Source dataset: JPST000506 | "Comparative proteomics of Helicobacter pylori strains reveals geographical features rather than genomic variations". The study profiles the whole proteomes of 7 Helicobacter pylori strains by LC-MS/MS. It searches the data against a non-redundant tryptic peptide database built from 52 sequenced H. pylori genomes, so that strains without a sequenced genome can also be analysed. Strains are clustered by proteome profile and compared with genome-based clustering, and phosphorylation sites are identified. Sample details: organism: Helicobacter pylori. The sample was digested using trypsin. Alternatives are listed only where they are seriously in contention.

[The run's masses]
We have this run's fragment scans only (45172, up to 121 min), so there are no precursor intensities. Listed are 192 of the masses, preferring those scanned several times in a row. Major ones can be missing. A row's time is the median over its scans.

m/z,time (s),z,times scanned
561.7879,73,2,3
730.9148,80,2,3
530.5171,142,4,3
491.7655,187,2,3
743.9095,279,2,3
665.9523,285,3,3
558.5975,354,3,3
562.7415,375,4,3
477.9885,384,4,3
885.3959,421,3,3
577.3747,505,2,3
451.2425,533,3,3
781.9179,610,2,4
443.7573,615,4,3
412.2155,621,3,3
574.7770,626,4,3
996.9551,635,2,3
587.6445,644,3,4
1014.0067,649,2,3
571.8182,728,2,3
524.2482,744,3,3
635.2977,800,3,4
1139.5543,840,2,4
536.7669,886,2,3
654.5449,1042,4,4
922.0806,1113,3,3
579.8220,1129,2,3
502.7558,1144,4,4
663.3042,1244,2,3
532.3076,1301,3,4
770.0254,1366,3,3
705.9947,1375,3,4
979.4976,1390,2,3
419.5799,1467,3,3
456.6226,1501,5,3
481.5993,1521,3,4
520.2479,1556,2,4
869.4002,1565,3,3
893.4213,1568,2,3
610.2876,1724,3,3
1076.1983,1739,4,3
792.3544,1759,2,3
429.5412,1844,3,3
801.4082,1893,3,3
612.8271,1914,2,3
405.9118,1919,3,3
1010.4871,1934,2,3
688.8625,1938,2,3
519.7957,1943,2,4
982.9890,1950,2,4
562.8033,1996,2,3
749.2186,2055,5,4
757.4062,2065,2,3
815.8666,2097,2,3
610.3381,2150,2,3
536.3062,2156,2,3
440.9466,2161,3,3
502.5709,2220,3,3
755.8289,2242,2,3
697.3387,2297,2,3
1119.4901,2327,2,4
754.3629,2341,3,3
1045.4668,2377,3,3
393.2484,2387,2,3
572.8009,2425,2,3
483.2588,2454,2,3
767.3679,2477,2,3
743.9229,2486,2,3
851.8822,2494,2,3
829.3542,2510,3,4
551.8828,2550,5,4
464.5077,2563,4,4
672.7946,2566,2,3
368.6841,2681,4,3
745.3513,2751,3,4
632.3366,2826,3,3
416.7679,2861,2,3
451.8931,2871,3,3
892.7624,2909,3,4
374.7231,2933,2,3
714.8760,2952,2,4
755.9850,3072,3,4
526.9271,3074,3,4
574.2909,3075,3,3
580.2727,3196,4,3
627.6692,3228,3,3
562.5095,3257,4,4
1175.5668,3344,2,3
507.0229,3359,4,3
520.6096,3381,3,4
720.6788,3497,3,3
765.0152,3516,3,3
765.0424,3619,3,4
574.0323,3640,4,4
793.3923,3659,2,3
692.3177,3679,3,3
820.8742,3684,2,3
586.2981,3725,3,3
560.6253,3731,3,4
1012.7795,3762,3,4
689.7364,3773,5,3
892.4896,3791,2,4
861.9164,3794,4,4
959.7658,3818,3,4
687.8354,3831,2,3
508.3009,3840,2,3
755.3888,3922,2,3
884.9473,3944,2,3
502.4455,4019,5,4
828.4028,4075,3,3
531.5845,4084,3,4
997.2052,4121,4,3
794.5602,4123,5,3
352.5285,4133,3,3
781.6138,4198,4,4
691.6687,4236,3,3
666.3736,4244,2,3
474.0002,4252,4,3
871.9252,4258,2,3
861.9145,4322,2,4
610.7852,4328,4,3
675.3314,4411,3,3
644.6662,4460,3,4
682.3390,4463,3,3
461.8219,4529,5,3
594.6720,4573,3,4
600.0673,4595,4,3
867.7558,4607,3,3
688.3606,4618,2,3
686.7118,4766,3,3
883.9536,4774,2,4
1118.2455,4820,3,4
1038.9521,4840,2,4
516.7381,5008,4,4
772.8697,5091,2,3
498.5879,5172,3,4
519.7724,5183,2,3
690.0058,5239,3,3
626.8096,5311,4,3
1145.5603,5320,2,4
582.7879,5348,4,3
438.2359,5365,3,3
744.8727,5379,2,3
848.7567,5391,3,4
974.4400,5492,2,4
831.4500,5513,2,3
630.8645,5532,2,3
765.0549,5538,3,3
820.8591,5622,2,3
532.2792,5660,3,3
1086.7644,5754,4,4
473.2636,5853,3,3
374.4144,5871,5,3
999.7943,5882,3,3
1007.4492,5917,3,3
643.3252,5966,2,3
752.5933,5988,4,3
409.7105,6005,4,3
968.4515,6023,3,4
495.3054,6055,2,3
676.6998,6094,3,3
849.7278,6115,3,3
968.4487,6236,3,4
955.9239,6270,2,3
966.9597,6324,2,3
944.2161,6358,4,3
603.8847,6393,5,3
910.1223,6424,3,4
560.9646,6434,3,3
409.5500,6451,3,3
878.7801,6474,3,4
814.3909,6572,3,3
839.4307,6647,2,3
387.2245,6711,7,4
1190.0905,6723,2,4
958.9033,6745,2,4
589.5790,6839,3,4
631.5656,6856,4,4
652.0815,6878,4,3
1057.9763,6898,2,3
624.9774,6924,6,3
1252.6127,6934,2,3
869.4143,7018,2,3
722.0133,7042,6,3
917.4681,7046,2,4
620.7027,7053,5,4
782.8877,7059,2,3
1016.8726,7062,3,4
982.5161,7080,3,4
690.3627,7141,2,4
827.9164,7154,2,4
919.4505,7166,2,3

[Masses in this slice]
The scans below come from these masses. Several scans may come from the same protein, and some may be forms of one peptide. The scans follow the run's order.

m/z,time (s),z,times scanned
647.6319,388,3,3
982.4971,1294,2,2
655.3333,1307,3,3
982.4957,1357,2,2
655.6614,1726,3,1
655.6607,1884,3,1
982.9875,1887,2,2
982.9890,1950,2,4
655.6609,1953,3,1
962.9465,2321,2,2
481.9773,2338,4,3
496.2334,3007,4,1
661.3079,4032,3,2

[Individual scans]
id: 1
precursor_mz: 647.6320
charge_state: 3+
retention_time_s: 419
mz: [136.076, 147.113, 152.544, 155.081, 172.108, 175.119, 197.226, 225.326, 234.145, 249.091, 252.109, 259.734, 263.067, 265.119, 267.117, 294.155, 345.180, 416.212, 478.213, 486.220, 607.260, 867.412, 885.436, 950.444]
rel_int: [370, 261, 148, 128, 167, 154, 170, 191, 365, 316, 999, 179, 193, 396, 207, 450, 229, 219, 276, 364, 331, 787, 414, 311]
Rank 1: HNPHNVEVM(+15.99)FLEDESK - fairly confident
Fragment matches:
- 147.113: y1
- 234.145: y2
- 252.109: b2
- 345.180: y3-18
- 478.213: y4
- 486.220: b4
- 607.260: y5
- 867.412: y7
- 950.444: y8-64

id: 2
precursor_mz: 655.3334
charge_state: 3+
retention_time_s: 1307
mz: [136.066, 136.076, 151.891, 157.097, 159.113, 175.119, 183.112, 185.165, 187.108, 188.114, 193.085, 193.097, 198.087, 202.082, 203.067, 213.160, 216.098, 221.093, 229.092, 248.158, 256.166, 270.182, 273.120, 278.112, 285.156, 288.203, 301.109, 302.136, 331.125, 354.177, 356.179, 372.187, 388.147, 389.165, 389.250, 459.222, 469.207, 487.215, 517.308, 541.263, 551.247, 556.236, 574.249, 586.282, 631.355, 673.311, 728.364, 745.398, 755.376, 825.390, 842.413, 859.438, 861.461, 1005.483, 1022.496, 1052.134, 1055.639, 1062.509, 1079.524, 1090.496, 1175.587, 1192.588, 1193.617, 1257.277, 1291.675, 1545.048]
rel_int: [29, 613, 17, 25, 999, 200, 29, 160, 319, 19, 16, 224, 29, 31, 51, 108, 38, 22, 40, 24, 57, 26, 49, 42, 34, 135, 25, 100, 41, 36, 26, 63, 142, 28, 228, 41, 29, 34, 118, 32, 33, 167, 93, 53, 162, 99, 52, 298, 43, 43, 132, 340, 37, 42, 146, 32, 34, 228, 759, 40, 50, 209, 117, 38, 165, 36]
Rank 1: SVDSQGVVIGYNNNQTLR - confident
Fragment matches:
- 136.076: Y immonium
- 157.097: GV internal
- 159.113: a2
- 175.119: y1
- 185.165: VI-28 internal
- 187.108: b2
- 188.114: b2 iso1
- 193.097: GY-28 internal
- 198.087: SQ-18 internal
- 203.067: DS internal
- 213.160: VI internal
- 216.098: SQ internal
- 221.093: GY internal
- 229.092: NN internal
- 256.166: GVV internal
- 270.182: VIG internal
- 273.120: SQG internal
- 278.112: YN internal
- 285.156: QGV internal
- 288.203: y2
- 302.136: b3
- 331.125: DSQ internal
- 372.187: SQGV internal
- 388.147: DSQG internal
- 389.165: b4
- 389.250: y3
- 517.308: y4
- 556.236: b6-18
- 574.249: b6
- 631.355: y5
- 673.311: b7
- 728.364: y6-17
- 745.398: y6
- 842.413: y7-17
- 859.438: y7
- 1005.483: y8-17
- 1022.496: y8
- 1062.509: y9-17
- 1079.524: y9
- 1175.587: y10-17
- 1192.588: y10
- 1291.675: y11

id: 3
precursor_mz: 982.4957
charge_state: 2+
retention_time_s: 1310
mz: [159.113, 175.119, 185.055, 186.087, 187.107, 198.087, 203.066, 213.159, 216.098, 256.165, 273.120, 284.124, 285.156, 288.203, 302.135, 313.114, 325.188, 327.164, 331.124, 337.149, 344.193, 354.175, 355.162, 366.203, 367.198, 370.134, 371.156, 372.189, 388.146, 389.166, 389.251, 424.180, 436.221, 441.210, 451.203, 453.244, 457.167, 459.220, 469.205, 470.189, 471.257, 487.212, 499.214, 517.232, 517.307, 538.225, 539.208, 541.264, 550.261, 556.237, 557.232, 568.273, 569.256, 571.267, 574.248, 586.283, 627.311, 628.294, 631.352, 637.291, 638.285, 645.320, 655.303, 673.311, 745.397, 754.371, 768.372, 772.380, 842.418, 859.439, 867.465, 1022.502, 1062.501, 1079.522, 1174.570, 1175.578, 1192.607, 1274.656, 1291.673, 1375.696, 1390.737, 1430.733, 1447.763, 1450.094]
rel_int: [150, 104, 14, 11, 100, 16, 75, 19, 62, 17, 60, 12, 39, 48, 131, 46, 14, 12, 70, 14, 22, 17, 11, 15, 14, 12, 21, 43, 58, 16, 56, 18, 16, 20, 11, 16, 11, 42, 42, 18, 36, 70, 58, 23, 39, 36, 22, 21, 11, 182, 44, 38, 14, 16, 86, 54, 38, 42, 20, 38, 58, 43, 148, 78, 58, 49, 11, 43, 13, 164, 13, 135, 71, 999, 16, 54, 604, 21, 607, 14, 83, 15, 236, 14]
The same neutral mass as scan 2, at another charge and at about the same time. The peaks in common include scan 2's y4, y5, y6, y7, y8, y9, y10 and y11.
Rank 1: SVDSQGVVIGYNNNQTLR - confident
Fragment matches:
- 159.113: a2
- 175.119: y1
- 185.055: DS-18 internal
- 186.087: QG internal
- 187.107: b2
- 198.087: SQ-18 internal
- 203.066: DS internal
- 213.159: VI internal
- 216.098: SQ internal
- 256.165: GVV internal
- 273.120: SQG internal
- 284.124: b3-18
- 285.156: QGV internal
- 288.203: y2
- 302.135: b3
- 313.114: DSQ-18 internal
- 331.124: DSQ internal
- 371.156: b4-18
- 372.189: SQGV internal
- 388.146: DSQG internal
- 389.166: b4
- 389.251: y3
- 499.214: b5-18
- 517.232: b5
- 517.307: y4
- 556.237: b6-18
- 574.248: b6
- 631.352: y5
- 645.320: a7
- 655.303: b7-18
- 673.311: b7
- 745.397: y6
- 754.371: b8-18
- 772.380: b8
- 842.418: y7-17
- 859.439: y7
- 867.465: b9-18
- 1022.502: y8
- 1062.501: y9-17
- 1079.522: y9
- 1175.578: y10-17
- 1192.607: y10
- 1274.656: y11-17
- 1291.673: y11
- 1390.737: y12
- 1430.733: y13-17
- 1447.763: y13

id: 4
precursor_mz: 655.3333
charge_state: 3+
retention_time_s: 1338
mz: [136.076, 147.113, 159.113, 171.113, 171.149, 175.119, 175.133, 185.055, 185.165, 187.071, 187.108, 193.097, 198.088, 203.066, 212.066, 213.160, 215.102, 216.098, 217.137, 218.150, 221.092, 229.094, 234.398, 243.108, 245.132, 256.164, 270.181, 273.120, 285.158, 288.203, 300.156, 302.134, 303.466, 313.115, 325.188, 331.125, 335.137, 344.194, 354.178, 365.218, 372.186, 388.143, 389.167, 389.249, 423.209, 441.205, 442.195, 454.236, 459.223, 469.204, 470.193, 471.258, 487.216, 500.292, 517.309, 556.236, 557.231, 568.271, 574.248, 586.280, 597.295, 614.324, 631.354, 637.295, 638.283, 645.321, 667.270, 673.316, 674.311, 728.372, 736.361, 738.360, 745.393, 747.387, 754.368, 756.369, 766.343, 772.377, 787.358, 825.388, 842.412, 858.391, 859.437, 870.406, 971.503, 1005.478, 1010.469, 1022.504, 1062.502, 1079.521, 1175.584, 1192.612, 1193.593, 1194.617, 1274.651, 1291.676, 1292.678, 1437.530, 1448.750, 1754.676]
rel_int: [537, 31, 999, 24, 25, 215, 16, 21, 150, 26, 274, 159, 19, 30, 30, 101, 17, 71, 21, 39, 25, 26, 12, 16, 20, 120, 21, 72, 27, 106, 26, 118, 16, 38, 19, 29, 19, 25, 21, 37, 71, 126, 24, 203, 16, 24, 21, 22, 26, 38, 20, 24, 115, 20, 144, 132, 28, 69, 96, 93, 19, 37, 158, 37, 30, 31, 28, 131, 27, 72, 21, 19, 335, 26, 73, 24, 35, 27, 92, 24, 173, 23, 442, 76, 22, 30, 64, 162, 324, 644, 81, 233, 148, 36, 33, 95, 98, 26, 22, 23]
Same precursor as scan 2. Recurring here: that scan's y4, y5, y6, y7, y8, y9, y10 and y11.
Rank 1: SVDSQGVVIGYNNNQTLR - confident
Fragment matches:
- 136.076: Y immonium
- 159.113: a2
- 171.113: IG internal
- 175.119: y1
- 185.055: DS-18 internal
- 185.165: VI-28 internal
- 187.108: b2
- 193.097: GY-28 internal
- 198.088: SQ-18 internal
- 203.066: DS internal
- 213.160: VI internal
- 215.102: VD internal
- 216.098: SQ internal
- 221.092: GY internal
- 229.094: NN internal
- 243.108: NQ internal
- 256.164: GVV internal
- 270.181: VIG internal
- 273.120: SQG internal
- 285.158: QGV internal
- 288.203: y2
- 302.134: b3
- 313.115: DSQ-18 internal
- 331.125: DSQ internal
- 335.137: GYN internal
- 372.186: SQGV internal
- 388.143: DSQG internal
- 389.167: b4
- 389.249: y3
- 517.309: y4
- 556.236: b6-18
- 574.248: b6
- 614.324: y5-17
- 631.354: y5
- 645.321: a7
- 673.316: b7
- 728.372: y6-17
- 745.393: y6
- 754.368: b8-18
- 772.377: b8
- 842.412: y7-17
- 859.437: y7
- 1005.478: y8-17
- 1022.504: y8
- 1062.502: y9-17
- 1079.521: y9
- 1175.584: y10-17
- 1192.612: y10
- 1274.651: y11-17
- 1291.676: y11
- 1292.678: y11 iso1

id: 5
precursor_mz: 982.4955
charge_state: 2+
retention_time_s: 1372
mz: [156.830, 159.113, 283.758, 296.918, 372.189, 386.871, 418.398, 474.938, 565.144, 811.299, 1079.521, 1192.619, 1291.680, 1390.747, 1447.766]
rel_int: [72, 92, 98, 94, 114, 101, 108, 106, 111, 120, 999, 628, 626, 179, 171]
The same precursor as scan 3. Recurring here: that scan's y9, y10, y11, y12 and y13.
Rank 1: SVDSQGVVIGYNNNQTLR - fairly confident
Fragment matches:
- 159.113: a2
- 372.189: SQGV internal
- 1079.521: y9
- 1192.619: y10
- 1291.680: y11
- 1390.747: y12
- 1447.766: y13

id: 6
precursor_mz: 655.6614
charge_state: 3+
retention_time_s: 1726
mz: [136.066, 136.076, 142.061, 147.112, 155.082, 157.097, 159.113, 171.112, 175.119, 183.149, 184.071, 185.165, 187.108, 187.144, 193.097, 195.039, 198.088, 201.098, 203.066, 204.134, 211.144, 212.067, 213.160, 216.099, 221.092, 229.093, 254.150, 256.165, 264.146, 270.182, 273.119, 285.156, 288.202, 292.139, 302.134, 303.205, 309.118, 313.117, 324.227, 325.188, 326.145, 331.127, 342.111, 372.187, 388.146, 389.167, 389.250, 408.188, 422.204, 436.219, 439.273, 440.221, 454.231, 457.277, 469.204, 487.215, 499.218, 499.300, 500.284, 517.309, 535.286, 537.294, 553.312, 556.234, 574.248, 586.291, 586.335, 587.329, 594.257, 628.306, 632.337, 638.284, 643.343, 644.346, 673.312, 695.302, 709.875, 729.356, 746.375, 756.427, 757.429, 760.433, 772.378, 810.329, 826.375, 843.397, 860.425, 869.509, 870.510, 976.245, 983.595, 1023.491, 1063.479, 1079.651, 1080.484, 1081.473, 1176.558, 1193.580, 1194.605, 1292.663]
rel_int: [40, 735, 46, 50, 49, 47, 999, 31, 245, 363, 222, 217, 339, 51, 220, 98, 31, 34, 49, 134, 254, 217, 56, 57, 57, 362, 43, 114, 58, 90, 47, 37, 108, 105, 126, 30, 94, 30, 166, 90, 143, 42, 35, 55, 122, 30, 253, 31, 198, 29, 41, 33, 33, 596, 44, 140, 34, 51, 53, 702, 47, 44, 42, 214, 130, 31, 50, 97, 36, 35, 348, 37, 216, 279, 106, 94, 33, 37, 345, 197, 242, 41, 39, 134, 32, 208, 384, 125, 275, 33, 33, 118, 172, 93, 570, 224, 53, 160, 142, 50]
Against scan 2, this peptide measures about 0.98 Da heavier. The peaks in common include scan 2's b3, b4, b6, b7, y1, y2, y3 and y4. Shifted by that mass: that scan's y5 to 632.337, y6 to 746.375, y7 to 860.425, y8 to 1023.491, y10 to 1193.580.
Rank 1: SVDSQGVVIGYNNN(+0.98)QTLR - confident
Fragment matches:
- 136.076: Y immonium
- 157.097: GV internal
- 159.113: a2
- 171.112: IG internal
- 175.119: y1
- 185.165: VI-28 internal
- 187.108: b2
- 193.097: GY-28 internal
- 198.088: SQ-18 internal
- 201.098: NN-28 internal
- 203.066: DS internal
- 213.160: VI internal
- 216.099: SQ internal
- 221.092: GY internal
- 229.093: NN internal
- 256.165: GVV internal
- 270.182: VIG internal
- 273.119: SQG internal
- 285.156: QGV internal
- 288.202: y2
- 302.134: b3
- 313.117: DSQ-18 internal
- 331.127: DSQ internal
- 372.187: SQGV internal
- 388.146: DSQG internal
- 389.167: b4
- 389.250: y3
- 422.204: y7-17^2
- 499.218: b5-18
- 499.300: y4-18
- 500.284: y4-17
- 517.309: y4
- 556.234: b6-18
- 574.248: b6
- 632.337: y5
- 673.312: b7
- 729.356: y6-17
- 746.375: y6
- 772.378: b8
- 843.397: y7-17
- 860.425: y7
- 1023.491: y8
- 1063.479: y9-17
- 1176.558: y10-17
- 1193.580: y10
- 1292.663: y11

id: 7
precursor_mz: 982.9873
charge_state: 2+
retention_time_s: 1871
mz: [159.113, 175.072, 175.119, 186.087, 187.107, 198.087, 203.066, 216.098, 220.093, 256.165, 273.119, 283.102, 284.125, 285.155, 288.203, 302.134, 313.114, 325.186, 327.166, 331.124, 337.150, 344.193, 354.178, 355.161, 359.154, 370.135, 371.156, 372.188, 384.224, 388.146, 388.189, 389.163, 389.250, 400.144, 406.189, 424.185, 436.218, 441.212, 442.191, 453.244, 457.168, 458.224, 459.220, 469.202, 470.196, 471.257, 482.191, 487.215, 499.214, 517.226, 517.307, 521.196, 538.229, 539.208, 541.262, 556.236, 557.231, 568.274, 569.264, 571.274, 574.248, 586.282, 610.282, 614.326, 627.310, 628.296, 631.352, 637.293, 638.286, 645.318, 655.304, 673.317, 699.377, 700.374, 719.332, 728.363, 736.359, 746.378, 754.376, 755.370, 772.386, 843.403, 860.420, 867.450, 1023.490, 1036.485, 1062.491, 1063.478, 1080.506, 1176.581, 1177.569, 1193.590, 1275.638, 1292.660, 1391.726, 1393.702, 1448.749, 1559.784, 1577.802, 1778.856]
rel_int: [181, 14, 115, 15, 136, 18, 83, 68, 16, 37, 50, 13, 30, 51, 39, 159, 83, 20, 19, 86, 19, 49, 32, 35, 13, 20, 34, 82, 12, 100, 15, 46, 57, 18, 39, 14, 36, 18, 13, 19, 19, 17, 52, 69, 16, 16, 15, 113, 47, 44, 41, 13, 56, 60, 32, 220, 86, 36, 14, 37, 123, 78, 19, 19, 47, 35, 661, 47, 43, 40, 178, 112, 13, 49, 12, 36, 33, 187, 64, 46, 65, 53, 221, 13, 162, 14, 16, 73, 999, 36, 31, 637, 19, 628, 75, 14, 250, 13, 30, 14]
The same neutral mass as scan 6, in a different charge state, but 2 min later. A modification may sit on another residue here, which would move the fragments between the two sites. Shared peaks include scan 6's y2, y3, y4, y6, y7, y8, y10 and y11.
Rank 1: SVDSQGVVIGYNN(+0.98)NQTLR - confident
Fragment matches:
- 159.113: a2
- 175.072: DS-28 internal
- 175.119: y1
- 186.087: QG internal
- 187.107: b2
- 198.087: SQ-18 internal
- 203.066: DS internal
- 216.098: SQ internal
- 256.165: GVV internal
- 273.119: SQG internal
- 284.125: b3-18
- 285.155: QGV internal
- 288.203: y2
- 302.134: b3
- 313.114: DSQ-18 internal
- 331.124: DSQ internal
- 371.156: b4-18
- 372.188: SQGV internal
- 384.224: QGVV internal
- 388.146: DSQG internal
- 389.163: b4
- 389.250: y3
- 499.214: b5-18
- 517.226: b5
- 517.307: y4
- 556.236: b6-18
- 574.248: b6
- 614.326: y5-17
- 631.352: y5
- 645.318: a7
- 655.304: b7-18
- 673.317: b7
- 728.363: y6-18
- 746.378: y6
- 754.376: b8-18
- 772.386: b8
- 860.420: y7
- 867.450: b9-18
- 1023.490: y8
- 1062.491: y9-18
- 1063.478: y9-17
- 1080.506: y9
- 1193.590: y10
- 1275.638: y11-17
- 1292.660: y11
- 1391.726: y12
- 1448.749: y13
- 1559.784: y14-17
- 1778.856: y16

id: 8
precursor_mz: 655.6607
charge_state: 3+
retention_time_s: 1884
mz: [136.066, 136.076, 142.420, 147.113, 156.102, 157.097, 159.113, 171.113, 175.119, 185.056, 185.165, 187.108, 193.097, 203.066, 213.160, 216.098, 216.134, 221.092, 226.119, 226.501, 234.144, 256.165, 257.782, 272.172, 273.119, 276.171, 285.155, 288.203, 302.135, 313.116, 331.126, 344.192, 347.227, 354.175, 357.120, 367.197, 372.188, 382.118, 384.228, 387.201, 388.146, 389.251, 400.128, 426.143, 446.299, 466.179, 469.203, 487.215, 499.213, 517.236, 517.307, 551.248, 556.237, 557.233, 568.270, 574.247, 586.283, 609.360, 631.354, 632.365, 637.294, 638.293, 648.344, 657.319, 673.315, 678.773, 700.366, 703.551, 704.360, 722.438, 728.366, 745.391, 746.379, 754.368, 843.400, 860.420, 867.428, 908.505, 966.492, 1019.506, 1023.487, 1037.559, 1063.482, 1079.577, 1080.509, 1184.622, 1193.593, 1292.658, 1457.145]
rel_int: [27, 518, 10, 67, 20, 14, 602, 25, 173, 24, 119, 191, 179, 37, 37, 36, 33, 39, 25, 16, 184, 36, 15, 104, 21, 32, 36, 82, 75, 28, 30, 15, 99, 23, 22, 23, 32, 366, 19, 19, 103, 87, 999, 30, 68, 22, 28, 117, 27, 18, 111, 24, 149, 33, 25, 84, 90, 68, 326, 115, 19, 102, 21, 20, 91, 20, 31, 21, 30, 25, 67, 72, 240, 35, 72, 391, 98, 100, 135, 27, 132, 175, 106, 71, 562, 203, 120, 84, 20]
Same neutral mass as scan 7, at another charge and at about the same time. Shared peaks include scan 7's y4, y5, y6, y7, y8, y9, y10 and y11.
Rank 1: SVDSQGVVIGYNN(+0.98)NQTLR - tentative; alternatively SVDSQGVVIGYN(+0.98)NNQTLR - doubtful
Fragment matches (best match):
- 136.076: Y immonium
- 157.097: GV internal
- 159.113: a2
- 171.113: IG internal
- 175.119: y1
- 185.056: DS-18 internal
- 185.165: VI-28 internal
- 187.108: b2
- 193.097: GY-28 internal
- 203.066: DS internal
- 213.160: VI internal
- 216.098: SQ internal
- 221.092: GY internal
- 256.165: GVV internal
- 273.119: SQG internal
- 285.155: QGV internal
- 288.203: y2
- 302.135: b3
- 313.116: DSQ-18 internal
- 331.126: DSQ internal
- 372.188: SQGV internal
- 388.146: DSQG internal
- 389.251: y3
- 499.213: b5-18
- 517.307: y4
- 556.237: b6-18
- 574.247: b6
- 631.354: y5
- 673.315: b7
- 728.366: y6-18
- 746.379: y6
- 754.368: b8-18
- 843.400: y7-17
- 860.420: y7
- 1023.487: y8
- 1063.482: y9-17
- 1080.509: y9
- 1193.593: y10
- 1292.658: y11

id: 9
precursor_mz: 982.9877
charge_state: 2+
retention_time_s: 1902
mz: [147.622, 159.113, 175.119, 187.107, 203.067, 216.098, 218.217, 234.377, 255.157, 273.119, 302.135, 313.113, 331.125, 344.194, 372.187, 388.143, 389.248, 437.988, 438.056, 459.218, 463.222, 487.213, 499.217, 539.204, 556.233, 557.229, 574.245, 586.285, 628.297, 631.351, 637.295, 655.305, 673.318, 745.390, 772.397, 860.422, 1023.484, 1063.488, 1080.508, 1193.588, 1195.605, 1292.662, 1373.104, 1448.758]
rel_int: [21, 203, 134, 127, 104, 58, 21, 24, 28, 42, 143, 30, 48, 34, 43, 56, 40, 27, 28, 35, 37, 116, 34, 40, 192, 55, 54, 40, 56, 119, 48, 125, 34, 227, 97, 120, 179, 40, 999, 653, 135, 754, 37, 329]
Same precursor as scan 7. A modification may sit on another residue here, which would move the fragments between the two sites. Shared peaks include scan 7's y3, y5, y7, y8, y9, y10, y11 and y13.
Rank 1: SVDSQGVVIGYN(+0.98)NNQTLR - fairly confident; alternatively SVDSQGVVIGYNN(+0.98)NQTLR - doubtful
Fragment matches (best match):
- 159.113: a2
- 175.119: y1
- 187.107: b2
- 203.067: DS internal
- 216.098: SQ internal
- 273.119: SQG internal
- 302.135: b3
- 313.113: DSQ-18 internal
- 331.125: DSQ internal
- 372.187: SQGV internal
- 388.143: DSQG internal
- 389.248: y3
- 499.217: b5-18
- 556.233: b6-18
- 557.229: b6-17
- 574.245: b6
- 631.351: y5
- 655.305: b7-18
- 673.318: b7
- 745.390: y6
- 860.422: y7
- 1023.484: y8
- 1063.488: y9-17
- 1080.508: y9
- 1193.588: y10
- 1292.662: y11
- 1448.758: y13

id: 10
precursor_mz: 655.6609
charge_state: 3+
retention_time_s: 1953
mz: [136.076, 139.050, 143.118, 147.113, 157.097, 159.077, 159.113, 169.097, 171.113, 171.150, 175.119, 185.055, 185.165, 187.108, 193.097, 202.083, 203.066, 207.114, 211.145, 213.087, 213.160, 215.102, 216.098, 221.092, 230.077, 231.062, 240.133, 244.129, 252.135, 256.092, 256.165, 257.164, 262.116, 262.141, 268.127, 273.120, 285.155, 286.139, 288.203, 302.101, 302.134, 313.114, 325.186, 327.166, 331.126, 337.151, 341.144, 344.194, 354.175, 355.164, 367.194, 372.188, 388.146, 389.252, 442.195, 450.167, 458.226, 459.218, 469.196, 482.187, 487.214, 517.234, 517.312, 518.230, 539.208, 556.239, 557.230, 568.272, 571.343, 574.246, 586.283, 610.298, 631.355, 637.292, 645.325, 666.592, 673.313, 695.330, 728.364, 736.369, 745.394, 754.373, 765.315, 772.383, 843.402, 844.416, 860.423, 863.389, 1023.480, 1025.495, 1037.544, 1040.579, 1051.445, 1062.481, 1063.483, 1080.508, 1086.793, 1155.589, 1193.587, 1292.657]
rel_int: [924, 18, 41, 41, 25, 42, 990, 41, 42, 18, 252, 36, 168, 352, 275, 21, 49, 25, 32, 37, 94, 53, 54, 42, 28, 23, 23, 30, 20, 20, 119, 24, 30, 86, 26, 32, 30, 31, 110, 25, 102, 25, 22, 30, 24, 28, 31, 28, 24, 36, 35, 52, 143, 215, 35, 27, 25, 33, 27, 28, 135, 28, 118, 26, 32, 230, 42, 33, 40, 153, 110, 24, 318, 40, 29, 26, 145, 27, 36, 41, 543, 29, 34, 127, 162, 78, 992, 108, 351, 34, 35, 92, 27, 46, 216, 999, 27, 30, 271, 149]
Same neutral mass as scan 9, at another charge. The peaks in common include scan 9's y3, y5, y6, y7, y8, y9, y10 and y11.
Rank 1: SVDSQGVVIGYN(+0.98)NNQTLR - confident
Fragment matches:
- 136.076: Y immonium
- 143.118: IG-28 internal
- 157.097: GV internal
- 159.113: a2
- 169.097: b2-18
- 171.113: IG internal
- 175.119: y1
- 185.055: DS-18 internal
- 185.165: VI-28 internal
- 187.108: b2
- 193.097: GY-28 internal
- 202.083: N(+0.98)N-28 internal
- 203.066: DS internal
- 213.160: VI internal
- 215.102: VD internal
- 216.098: SQ internal
- 221.092: GY internal
- 230.077: N(+0.98)N internal
- 256.165: GVV internal
- 273.120: SQG internal
- 285.155: QGV internal
- 288.203: y2
- 302.134: b3
- 313.114: DSQ-18 internal
- 331.126: DSQ internal
- 372.188: SQGV internal
- 388.146: DSQG internal
- 389.252: y3
- 517.312: y4
- 556.239: b6-18
- 574.246: b6
- 631.355: y5
- 645.325: a7
- 673.313: b7
- 728.364: y6-17
- 745.394: y6
- 754.373: b8-18
- 772.383: b8
- 843.402: y7-17
- 860.423: y7
- 1023.480: y8
- 1063.483: y9-17
- 1080.508: y9
- 1193.587: y10
- 1292.657: y11

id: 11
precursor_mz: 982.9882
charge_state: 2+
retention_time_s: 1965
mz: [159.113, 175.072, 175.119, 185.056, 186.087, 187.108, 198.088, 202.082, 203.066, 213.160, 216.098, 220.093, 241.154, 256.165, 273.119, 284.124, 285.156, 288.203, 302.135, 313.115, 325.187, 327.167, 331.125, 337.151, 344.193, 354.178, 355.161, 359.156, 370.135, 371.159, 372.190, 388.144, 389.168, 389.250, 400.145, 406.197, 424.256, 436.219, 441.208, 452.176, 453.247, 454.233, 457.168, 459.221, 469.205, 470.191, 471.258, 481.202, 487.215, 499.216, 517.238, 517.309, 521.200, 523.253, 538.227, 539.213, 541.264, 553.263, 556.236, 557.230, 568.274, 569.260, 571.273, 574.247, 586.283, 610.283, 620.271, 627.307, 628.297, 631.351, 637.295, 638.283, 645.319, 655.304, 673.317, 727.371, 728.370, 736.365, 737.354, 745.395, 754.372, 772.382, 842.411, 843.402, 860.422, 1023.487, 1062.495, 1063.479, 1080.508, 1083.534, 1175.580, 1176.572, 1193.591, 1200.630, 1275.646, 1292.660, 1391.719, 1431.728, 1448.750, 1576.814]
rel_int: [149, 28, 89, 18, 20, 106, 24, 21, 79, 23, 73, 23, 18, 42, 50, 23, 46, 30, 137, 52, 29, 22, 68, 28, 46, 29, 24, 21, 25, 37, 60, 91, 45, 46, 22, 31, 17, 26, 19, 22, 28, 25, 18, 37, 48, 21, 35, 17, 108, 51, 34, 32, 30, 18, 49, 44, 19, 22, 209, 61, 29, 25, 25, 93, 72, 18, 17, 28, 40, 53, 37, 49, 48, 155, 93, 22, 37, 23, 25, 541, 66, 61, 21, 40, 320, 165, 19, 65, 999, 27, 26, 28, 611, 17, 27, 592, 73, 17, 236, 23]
Same neutral mass as scan 6, in a different charge state, but 4 min later. A modification may sit on another residue here, which would move the fragments between the two sites. Recurring here: scan 6's y1, y2, y3, y4, y7, y8, y10 and y11.
Rank 1: SVDSQGVVIGYN(+0.98)NNQTLR - confident
Fragment matches:
- 159.113: a2
- 175.072: DS-28 internal
- 175.119: y1
- 185.056: DS-18 internal
- 186.087: QG internal
- 187.108: b2
- 198.088: SQ-18 internal
- 203.066: DS internal
- 213.160: VI internal
- 216.098: SQ internal
- 256.165: GVV internal
- 273.119: SQG internal
- 284.124: b3-18
- 285.156: QGV internal
- 288.203: y2
- 302.135: b3
- 313.115: DSQ-18 internal
- 331.125: DSQ internal
- 371.159: b4-18
- 372.190: SQGV internal
- 388.144: DSQG internal
- 389.168: b4
- 389.250: y3
- 499.216: b5-18
- 517.309: y4
- 556.236: b6-18
- 574.247: b6
- 631.351: y5
- 645.319: a7
- 655.304: b7-18
- 673.317: b7
- 728.370: y6-17
- 745.395: y6
- 754.372: b8-18
- 772.382: b8
- 842.411: y7-18
- 843.402: y7-17
- 860.422: y7
- 1023.487: y8
- 1062.495: y9-18
- 1063.479: y9-17
- 1080.508: y9
- 1175.580: y10-18
- 1176.572: y10-17
- 1193.591: y10
- 1292.660: y11
- 1391.719: y12
- 1431.728: y13-17
- 1448.750: y13
- 1576.814: y14

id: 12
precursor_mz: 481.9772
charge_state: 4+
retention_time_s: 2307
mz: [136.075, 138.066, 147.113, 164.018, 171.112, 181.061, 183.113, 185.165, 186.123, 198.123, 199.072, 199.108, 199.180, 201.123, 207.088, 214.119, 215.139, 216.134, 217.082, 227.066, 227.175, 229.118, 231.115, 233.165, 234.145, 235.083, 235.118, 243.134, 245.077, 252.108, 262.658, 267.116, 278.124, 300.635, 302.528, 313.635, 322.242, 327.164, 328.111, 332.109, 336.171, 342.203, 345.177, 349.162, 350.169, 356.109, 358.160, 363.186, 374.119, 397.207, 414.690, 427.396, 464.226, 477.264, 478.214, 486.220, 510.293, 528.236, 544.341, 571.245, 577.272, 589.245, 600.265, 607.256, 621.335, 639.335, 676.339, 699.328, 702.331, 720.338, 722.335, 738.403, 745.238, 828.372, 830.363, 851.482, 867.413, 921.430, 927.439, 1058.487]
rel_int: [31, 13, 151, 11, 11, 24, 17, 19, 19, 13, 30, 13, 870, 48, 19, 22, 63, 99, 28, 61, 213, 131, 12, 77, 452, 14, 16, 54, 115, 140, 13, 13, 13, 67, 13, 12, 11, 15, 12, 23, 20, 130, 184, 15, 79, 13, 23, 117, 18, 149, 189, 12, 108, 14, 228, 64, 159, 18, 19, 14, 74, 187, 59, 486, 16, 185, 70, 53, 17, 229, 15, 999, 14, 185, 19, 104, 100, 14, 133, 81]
Relative to scan 1, the neutral mass is about 15.99 Da lighter. The peaks in common include that scan's b2, b4, y1, y2, y4, y5 and y7.
Rank 1: HNPHNVEVMFLEDESK - confident
Fragment matches:
- 147.113: y1
- 186.123: NV-28 internal
- 199.072: ES-18 internal
- 201.123: VE-28 internal
- 214.119: NV internal
- 215.139: LE-28 internal
- 216.134: y2-18
- 217.082: ES internal
- 227.066: ED-18 internal
- 229.118: VE internal
- 231.115: VM internal
- 234.145: y2
- 235.083: b2-17
- 235.118: PH internal
- 243.134: LE internal
- 245.077: ED internal
- 252.108: b2
- 300.635: b5^2
- 332.109: DES internal
- 345.177: y3-18
- 349.162: b3
- 350.169: b6^2
- 356.109: EDE-18 internal
- 358.160: LED internal
- 363.186: y3
- 374.119: EDE internal
- 414.690: b7^2
- 464.226: b8^2
- 478.214: y4
- 486.220: b4
- 577.272: PHNVE internal
- 589.245: y5-18
- 600.265: b5
- 607.256: y5
- 676.339: PHNVEV internal
- 699.328: b6
- 702.331: y6-18
- 720.338: y6
- 828.372: b7
- 867.413: y7
- 927.439: b8
- 1058.487: b9
Probable second peptide in the scan: LIVELYSK [z=2] - b2 227.175, y3 397.207, y4 510.293, y5 639.335, y6 738.403, y7 851.482

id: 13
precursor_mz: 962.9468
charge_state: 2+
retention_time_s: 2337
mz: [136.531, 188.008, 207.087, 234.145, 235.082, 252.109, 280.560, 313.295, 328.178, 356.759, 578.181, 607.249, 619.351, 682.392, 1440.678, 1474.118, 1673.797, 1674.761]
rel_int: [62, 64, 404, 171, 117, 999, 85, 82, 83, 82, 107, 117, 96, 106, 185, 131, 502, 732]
Same neutral mass as scan 12, at another charge. Recurring here: that scan's b2, y2 and y5.
Rank 1: HNPHNVEVMFLEDESK - tentative
Fragment matches:
- 234.145: y2
- 235.082: b2-17
- 252.109: b2
- 607.249: y5
- 1673.797: y14

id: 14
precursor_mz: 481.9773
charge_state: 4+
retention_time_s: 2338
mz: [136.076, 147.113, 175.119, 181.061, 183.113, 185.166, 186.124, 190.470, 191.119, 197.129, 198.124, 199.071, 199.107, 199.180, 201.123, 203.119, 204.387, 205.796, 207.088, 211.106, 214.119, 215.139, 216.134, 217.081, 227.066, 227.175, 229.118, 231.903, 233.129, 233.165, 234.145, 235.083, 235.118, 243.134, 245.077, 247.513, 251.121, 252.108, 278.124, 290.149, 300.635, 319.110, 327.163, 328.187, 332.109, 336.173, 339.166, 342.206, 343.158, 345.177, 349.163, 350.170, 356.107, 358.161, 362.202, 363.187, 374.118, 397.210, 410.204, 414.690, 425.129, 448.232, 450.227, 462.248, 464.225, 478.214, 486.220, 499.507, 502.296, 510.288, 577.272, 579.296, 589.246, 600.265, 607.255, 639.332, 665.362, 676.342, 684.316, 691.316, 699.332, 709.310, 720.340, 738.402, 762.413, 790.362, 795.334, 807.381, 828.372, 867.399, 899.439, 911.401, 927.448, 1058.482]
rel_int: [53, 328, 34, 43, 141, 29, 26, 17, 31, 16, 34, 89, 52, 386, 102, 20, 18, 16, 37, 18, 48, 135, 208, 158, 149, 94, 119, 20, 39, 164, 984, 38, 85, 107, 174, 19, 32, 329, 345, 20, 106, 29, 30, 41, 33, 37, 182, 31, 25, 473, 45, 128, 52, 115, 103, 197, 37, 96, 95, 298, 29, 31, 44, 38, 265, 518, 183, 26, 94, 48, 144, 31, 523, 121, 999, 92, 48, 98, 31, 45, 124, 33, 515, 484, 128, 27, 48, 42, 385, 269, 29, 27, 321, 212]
The same precursor as scan 12. Shared peaks include that scan's b8^2, b9, y1, y2, y3, y4, y5 and y6.
Rank 1: HNPHNVEVMFLEDESK - confident
Fragment matches:
- 147.113: y1
- 186.124: NV-28 internal
- 199.071: ES-18 internal
- 201.123: VE-28 internal
- 211.106: VE-18 internal
- 214.119: NV internal
- 215.139: LE-28 internal
- 216.134: y2-18
- 217.081: ES internal
- 227.066: ED-18 internal
- 229.118: VE internal
- 234.145: y2
- 235.083: b2-17
- 235.118: PH internal
- 243.134: LE internal
- 245.077: ED internal
- 252.108: b2
- 300.635: b5^2
- 328.187: VEV internal
- 332.109: DES internal
- 343.158: NVE internal
- 345.177: y3-18
- 349.163: b3
- 350.170: b6^2
- 356.107: EDE-18 internal
- 358.161: LED internal
- 363.187: y3
- 374.118: EDE internal
- 414.690: b7^2
- 448.232: PHNV internal
- 464.225: b8^2
- 478.214: y4
- 486.220: b4
- 577.272: PHNVE internal
- 589.246: y5-18
- 600.265: b5
- 607.255: y5
- 676.342: PHNVEV internal
- 699.332: b6
- 720.340: y6
- 828.372: b7
- 927.448: b8
- 1058.482: b9

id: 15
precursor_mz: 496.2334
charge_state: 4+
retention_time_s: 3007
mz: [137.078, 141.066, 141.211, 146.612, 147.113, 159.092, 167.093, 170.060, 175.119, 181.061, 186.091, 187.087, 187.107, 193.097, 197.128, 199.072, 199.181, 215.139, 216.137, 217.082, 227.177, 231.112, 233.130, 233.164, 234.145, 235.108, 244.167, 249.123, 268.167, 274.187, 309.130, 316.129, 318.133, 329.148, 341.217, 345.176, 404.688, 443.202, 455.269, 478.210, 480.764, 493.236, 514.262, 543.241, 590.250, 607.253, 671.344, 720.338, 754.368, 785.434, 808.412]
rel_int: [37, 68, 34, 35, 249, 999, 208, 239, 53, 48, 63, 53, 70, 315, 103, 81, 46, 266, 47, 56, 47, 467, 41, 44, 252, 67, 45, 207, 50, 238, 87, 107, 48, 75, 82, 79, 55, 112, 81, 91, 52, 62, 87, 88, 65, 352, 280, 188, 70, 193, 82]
Relative to scan 14, this peptide measures about 57.02 Da heavier. Recurring here: scan 14's y1, y2, y4, y5 and y6. Shifted by that mass, divided by the ion's charge: that scan's b2 to 309.130, b4 to 543.241, b5^2 to 329.148, b7^2 to 443.202.
Rank 1: (+57.02)-HNPHNVEVMFLEDESK - tentative; alternatively H(+57.02)NPHNVEVMFLEDESK - doubtful
Fragment matches (best match):
- 147.113: y1
- 167.093: a1
- 216.137: y2-18
- 234.145: y2
- 309.130: b2
- 329.148: b5^2
- 345.176: y3-18
- 443.202: b7^2
- 478.210: y4
- 543.241: b4
- 607.253: y5
- 720.338: y6

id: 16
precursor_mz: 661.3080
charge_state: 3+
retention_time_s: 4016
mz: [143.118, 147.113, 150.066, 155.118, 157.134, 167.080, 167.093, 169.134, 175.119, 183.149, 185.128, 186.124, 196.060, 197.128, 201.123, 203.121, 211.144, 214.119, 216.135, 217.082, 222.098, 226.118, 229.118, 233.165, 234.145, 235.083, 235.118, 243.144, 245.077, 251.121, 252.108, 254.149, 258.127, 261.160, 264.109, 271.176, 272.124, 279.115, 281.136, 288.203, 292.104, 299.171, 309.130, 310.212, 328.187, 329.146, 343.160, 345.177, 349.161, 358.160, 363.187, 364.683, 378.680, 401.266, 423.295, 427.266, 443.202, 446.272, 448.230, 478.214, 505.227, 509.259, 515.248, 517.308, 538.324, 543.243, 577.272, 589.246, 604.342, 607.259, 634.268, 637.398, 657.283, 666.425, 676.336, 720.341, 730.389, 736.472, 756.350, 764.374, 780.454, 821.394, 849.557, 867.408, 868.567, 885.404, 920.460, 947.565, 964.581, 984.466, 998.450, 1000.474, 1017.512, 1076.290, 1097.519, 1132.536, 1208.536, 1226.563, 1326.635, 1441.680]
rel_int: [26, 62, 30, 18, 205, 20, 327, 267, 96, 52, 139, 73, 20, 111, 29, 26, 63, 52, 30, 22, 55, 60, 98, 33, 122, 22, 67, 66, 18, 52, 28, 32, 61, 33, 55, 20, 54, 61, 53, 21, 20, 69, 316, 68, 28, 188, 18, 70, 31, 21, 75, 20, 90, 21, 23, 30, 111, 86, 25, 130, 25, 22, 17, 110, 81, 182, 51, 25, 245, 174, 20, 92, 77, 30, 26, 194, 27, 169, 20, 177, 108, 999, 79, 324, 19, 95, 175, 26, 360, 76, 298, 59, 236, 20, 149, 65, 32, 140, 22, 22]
Rank 1: (+57.02)-HNPHNVEVMFLEDESK - doubtful; alternatively HNPH(+57.02)NVEVMFLEDESK - doubtful; alternatively H(+57.02)NPHNVEVMFLEDESK - doubtful
Fragment matches (best match):
- 147.113: y1
- 167.093: a1
- 216.135: y2-18
- 234.145: y2
- 272.124: b4^2
- 281.136: a2
- 292.104: b2-17
- 309.130: b2
- 328.187: VEV internal
- 329.146: b5^2
- 343.160: NVE internal
- 345.177: y3-18
- 349.161: NPH internal
- 358.160: LED internal
- 363.187: y3
- 378.680: b6^2
- 443.202: b7^2
- 448.230: PHNV internal
- 478.214: y4
- 505.227: FLED internal
- 515.248: a4
- 543.243: b4
- 577.272: PHNVE internal
- 589.246: y5-18
- 607.259: y5
- 657.283: b5
- 720.341: y6
- 756.350: b6
- 867.408: y7
- 885.404: b7
- 984.466: b8
- 998.450: y8
- 1097.519: y9
- 1226.563: y10

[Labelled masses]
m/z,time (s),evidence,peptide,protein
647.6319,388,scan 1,HNPHNVEVM(+15.99)FLEDESK,a variant or close relative of hugZ
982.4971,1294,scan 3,SVDSQGVVIGYNNNQTLR,a variant or close relative of hugZ
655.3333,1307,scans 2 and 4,SVDSQGVVIGYNNNQTLR,a variant or close relative of hugZ
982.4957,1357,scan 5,SVDSQGVVIGYNNNQTLR,a variant or close relative of hugZ
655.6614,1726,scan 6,SVDSQGVVIGYNNN(+0.98)QTLR,a variant or close relative of hugZ
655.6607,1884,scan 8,SVDSQGVVIGYNN(+0.98)NQTLR (site uncertain),a variant or close relative of hugZ
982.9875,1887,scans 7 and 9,SVDSQGVVIGYNN(+0.98)NQTLR,a variant or close relative of hugZ
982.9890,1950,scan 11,SVDSQGVVIGYN(+0.98)NNQTLR,a variant or close relative of hugZ
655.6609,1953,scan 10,SVDSQGVVIGYN(+0.98)NNQTLR,a variant or close relative of hugZ
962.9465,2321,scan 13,HNPHNVEVMFLEDESK (uncertain),"a variant or close relative of hugZ, if the peptide is right"
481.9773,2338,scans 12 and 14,HNPHNVEVMFLEDESK,a variant or close relative of hugZ
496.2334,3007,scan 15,(+57.02)-HNPHNVEVMFLEDESK (uncertain),"a variant or close relative of hugZ, if the peptide is right"
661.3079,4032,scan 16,(+57.02)-HNPHNVEVMFLEDESK (only a guess),"a variant or close relative of hugZ, if the peptide is right"

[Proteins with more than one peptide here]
- Scans 1, 2, 3, 4, 5, 6, 7, 8, 9, 10, 11, 12 and 14: 2 peptides of Heme oxygenase HugZ (hugZ, O25087) or of its close relatives. Scans 13, 15 and 16 may belong here too.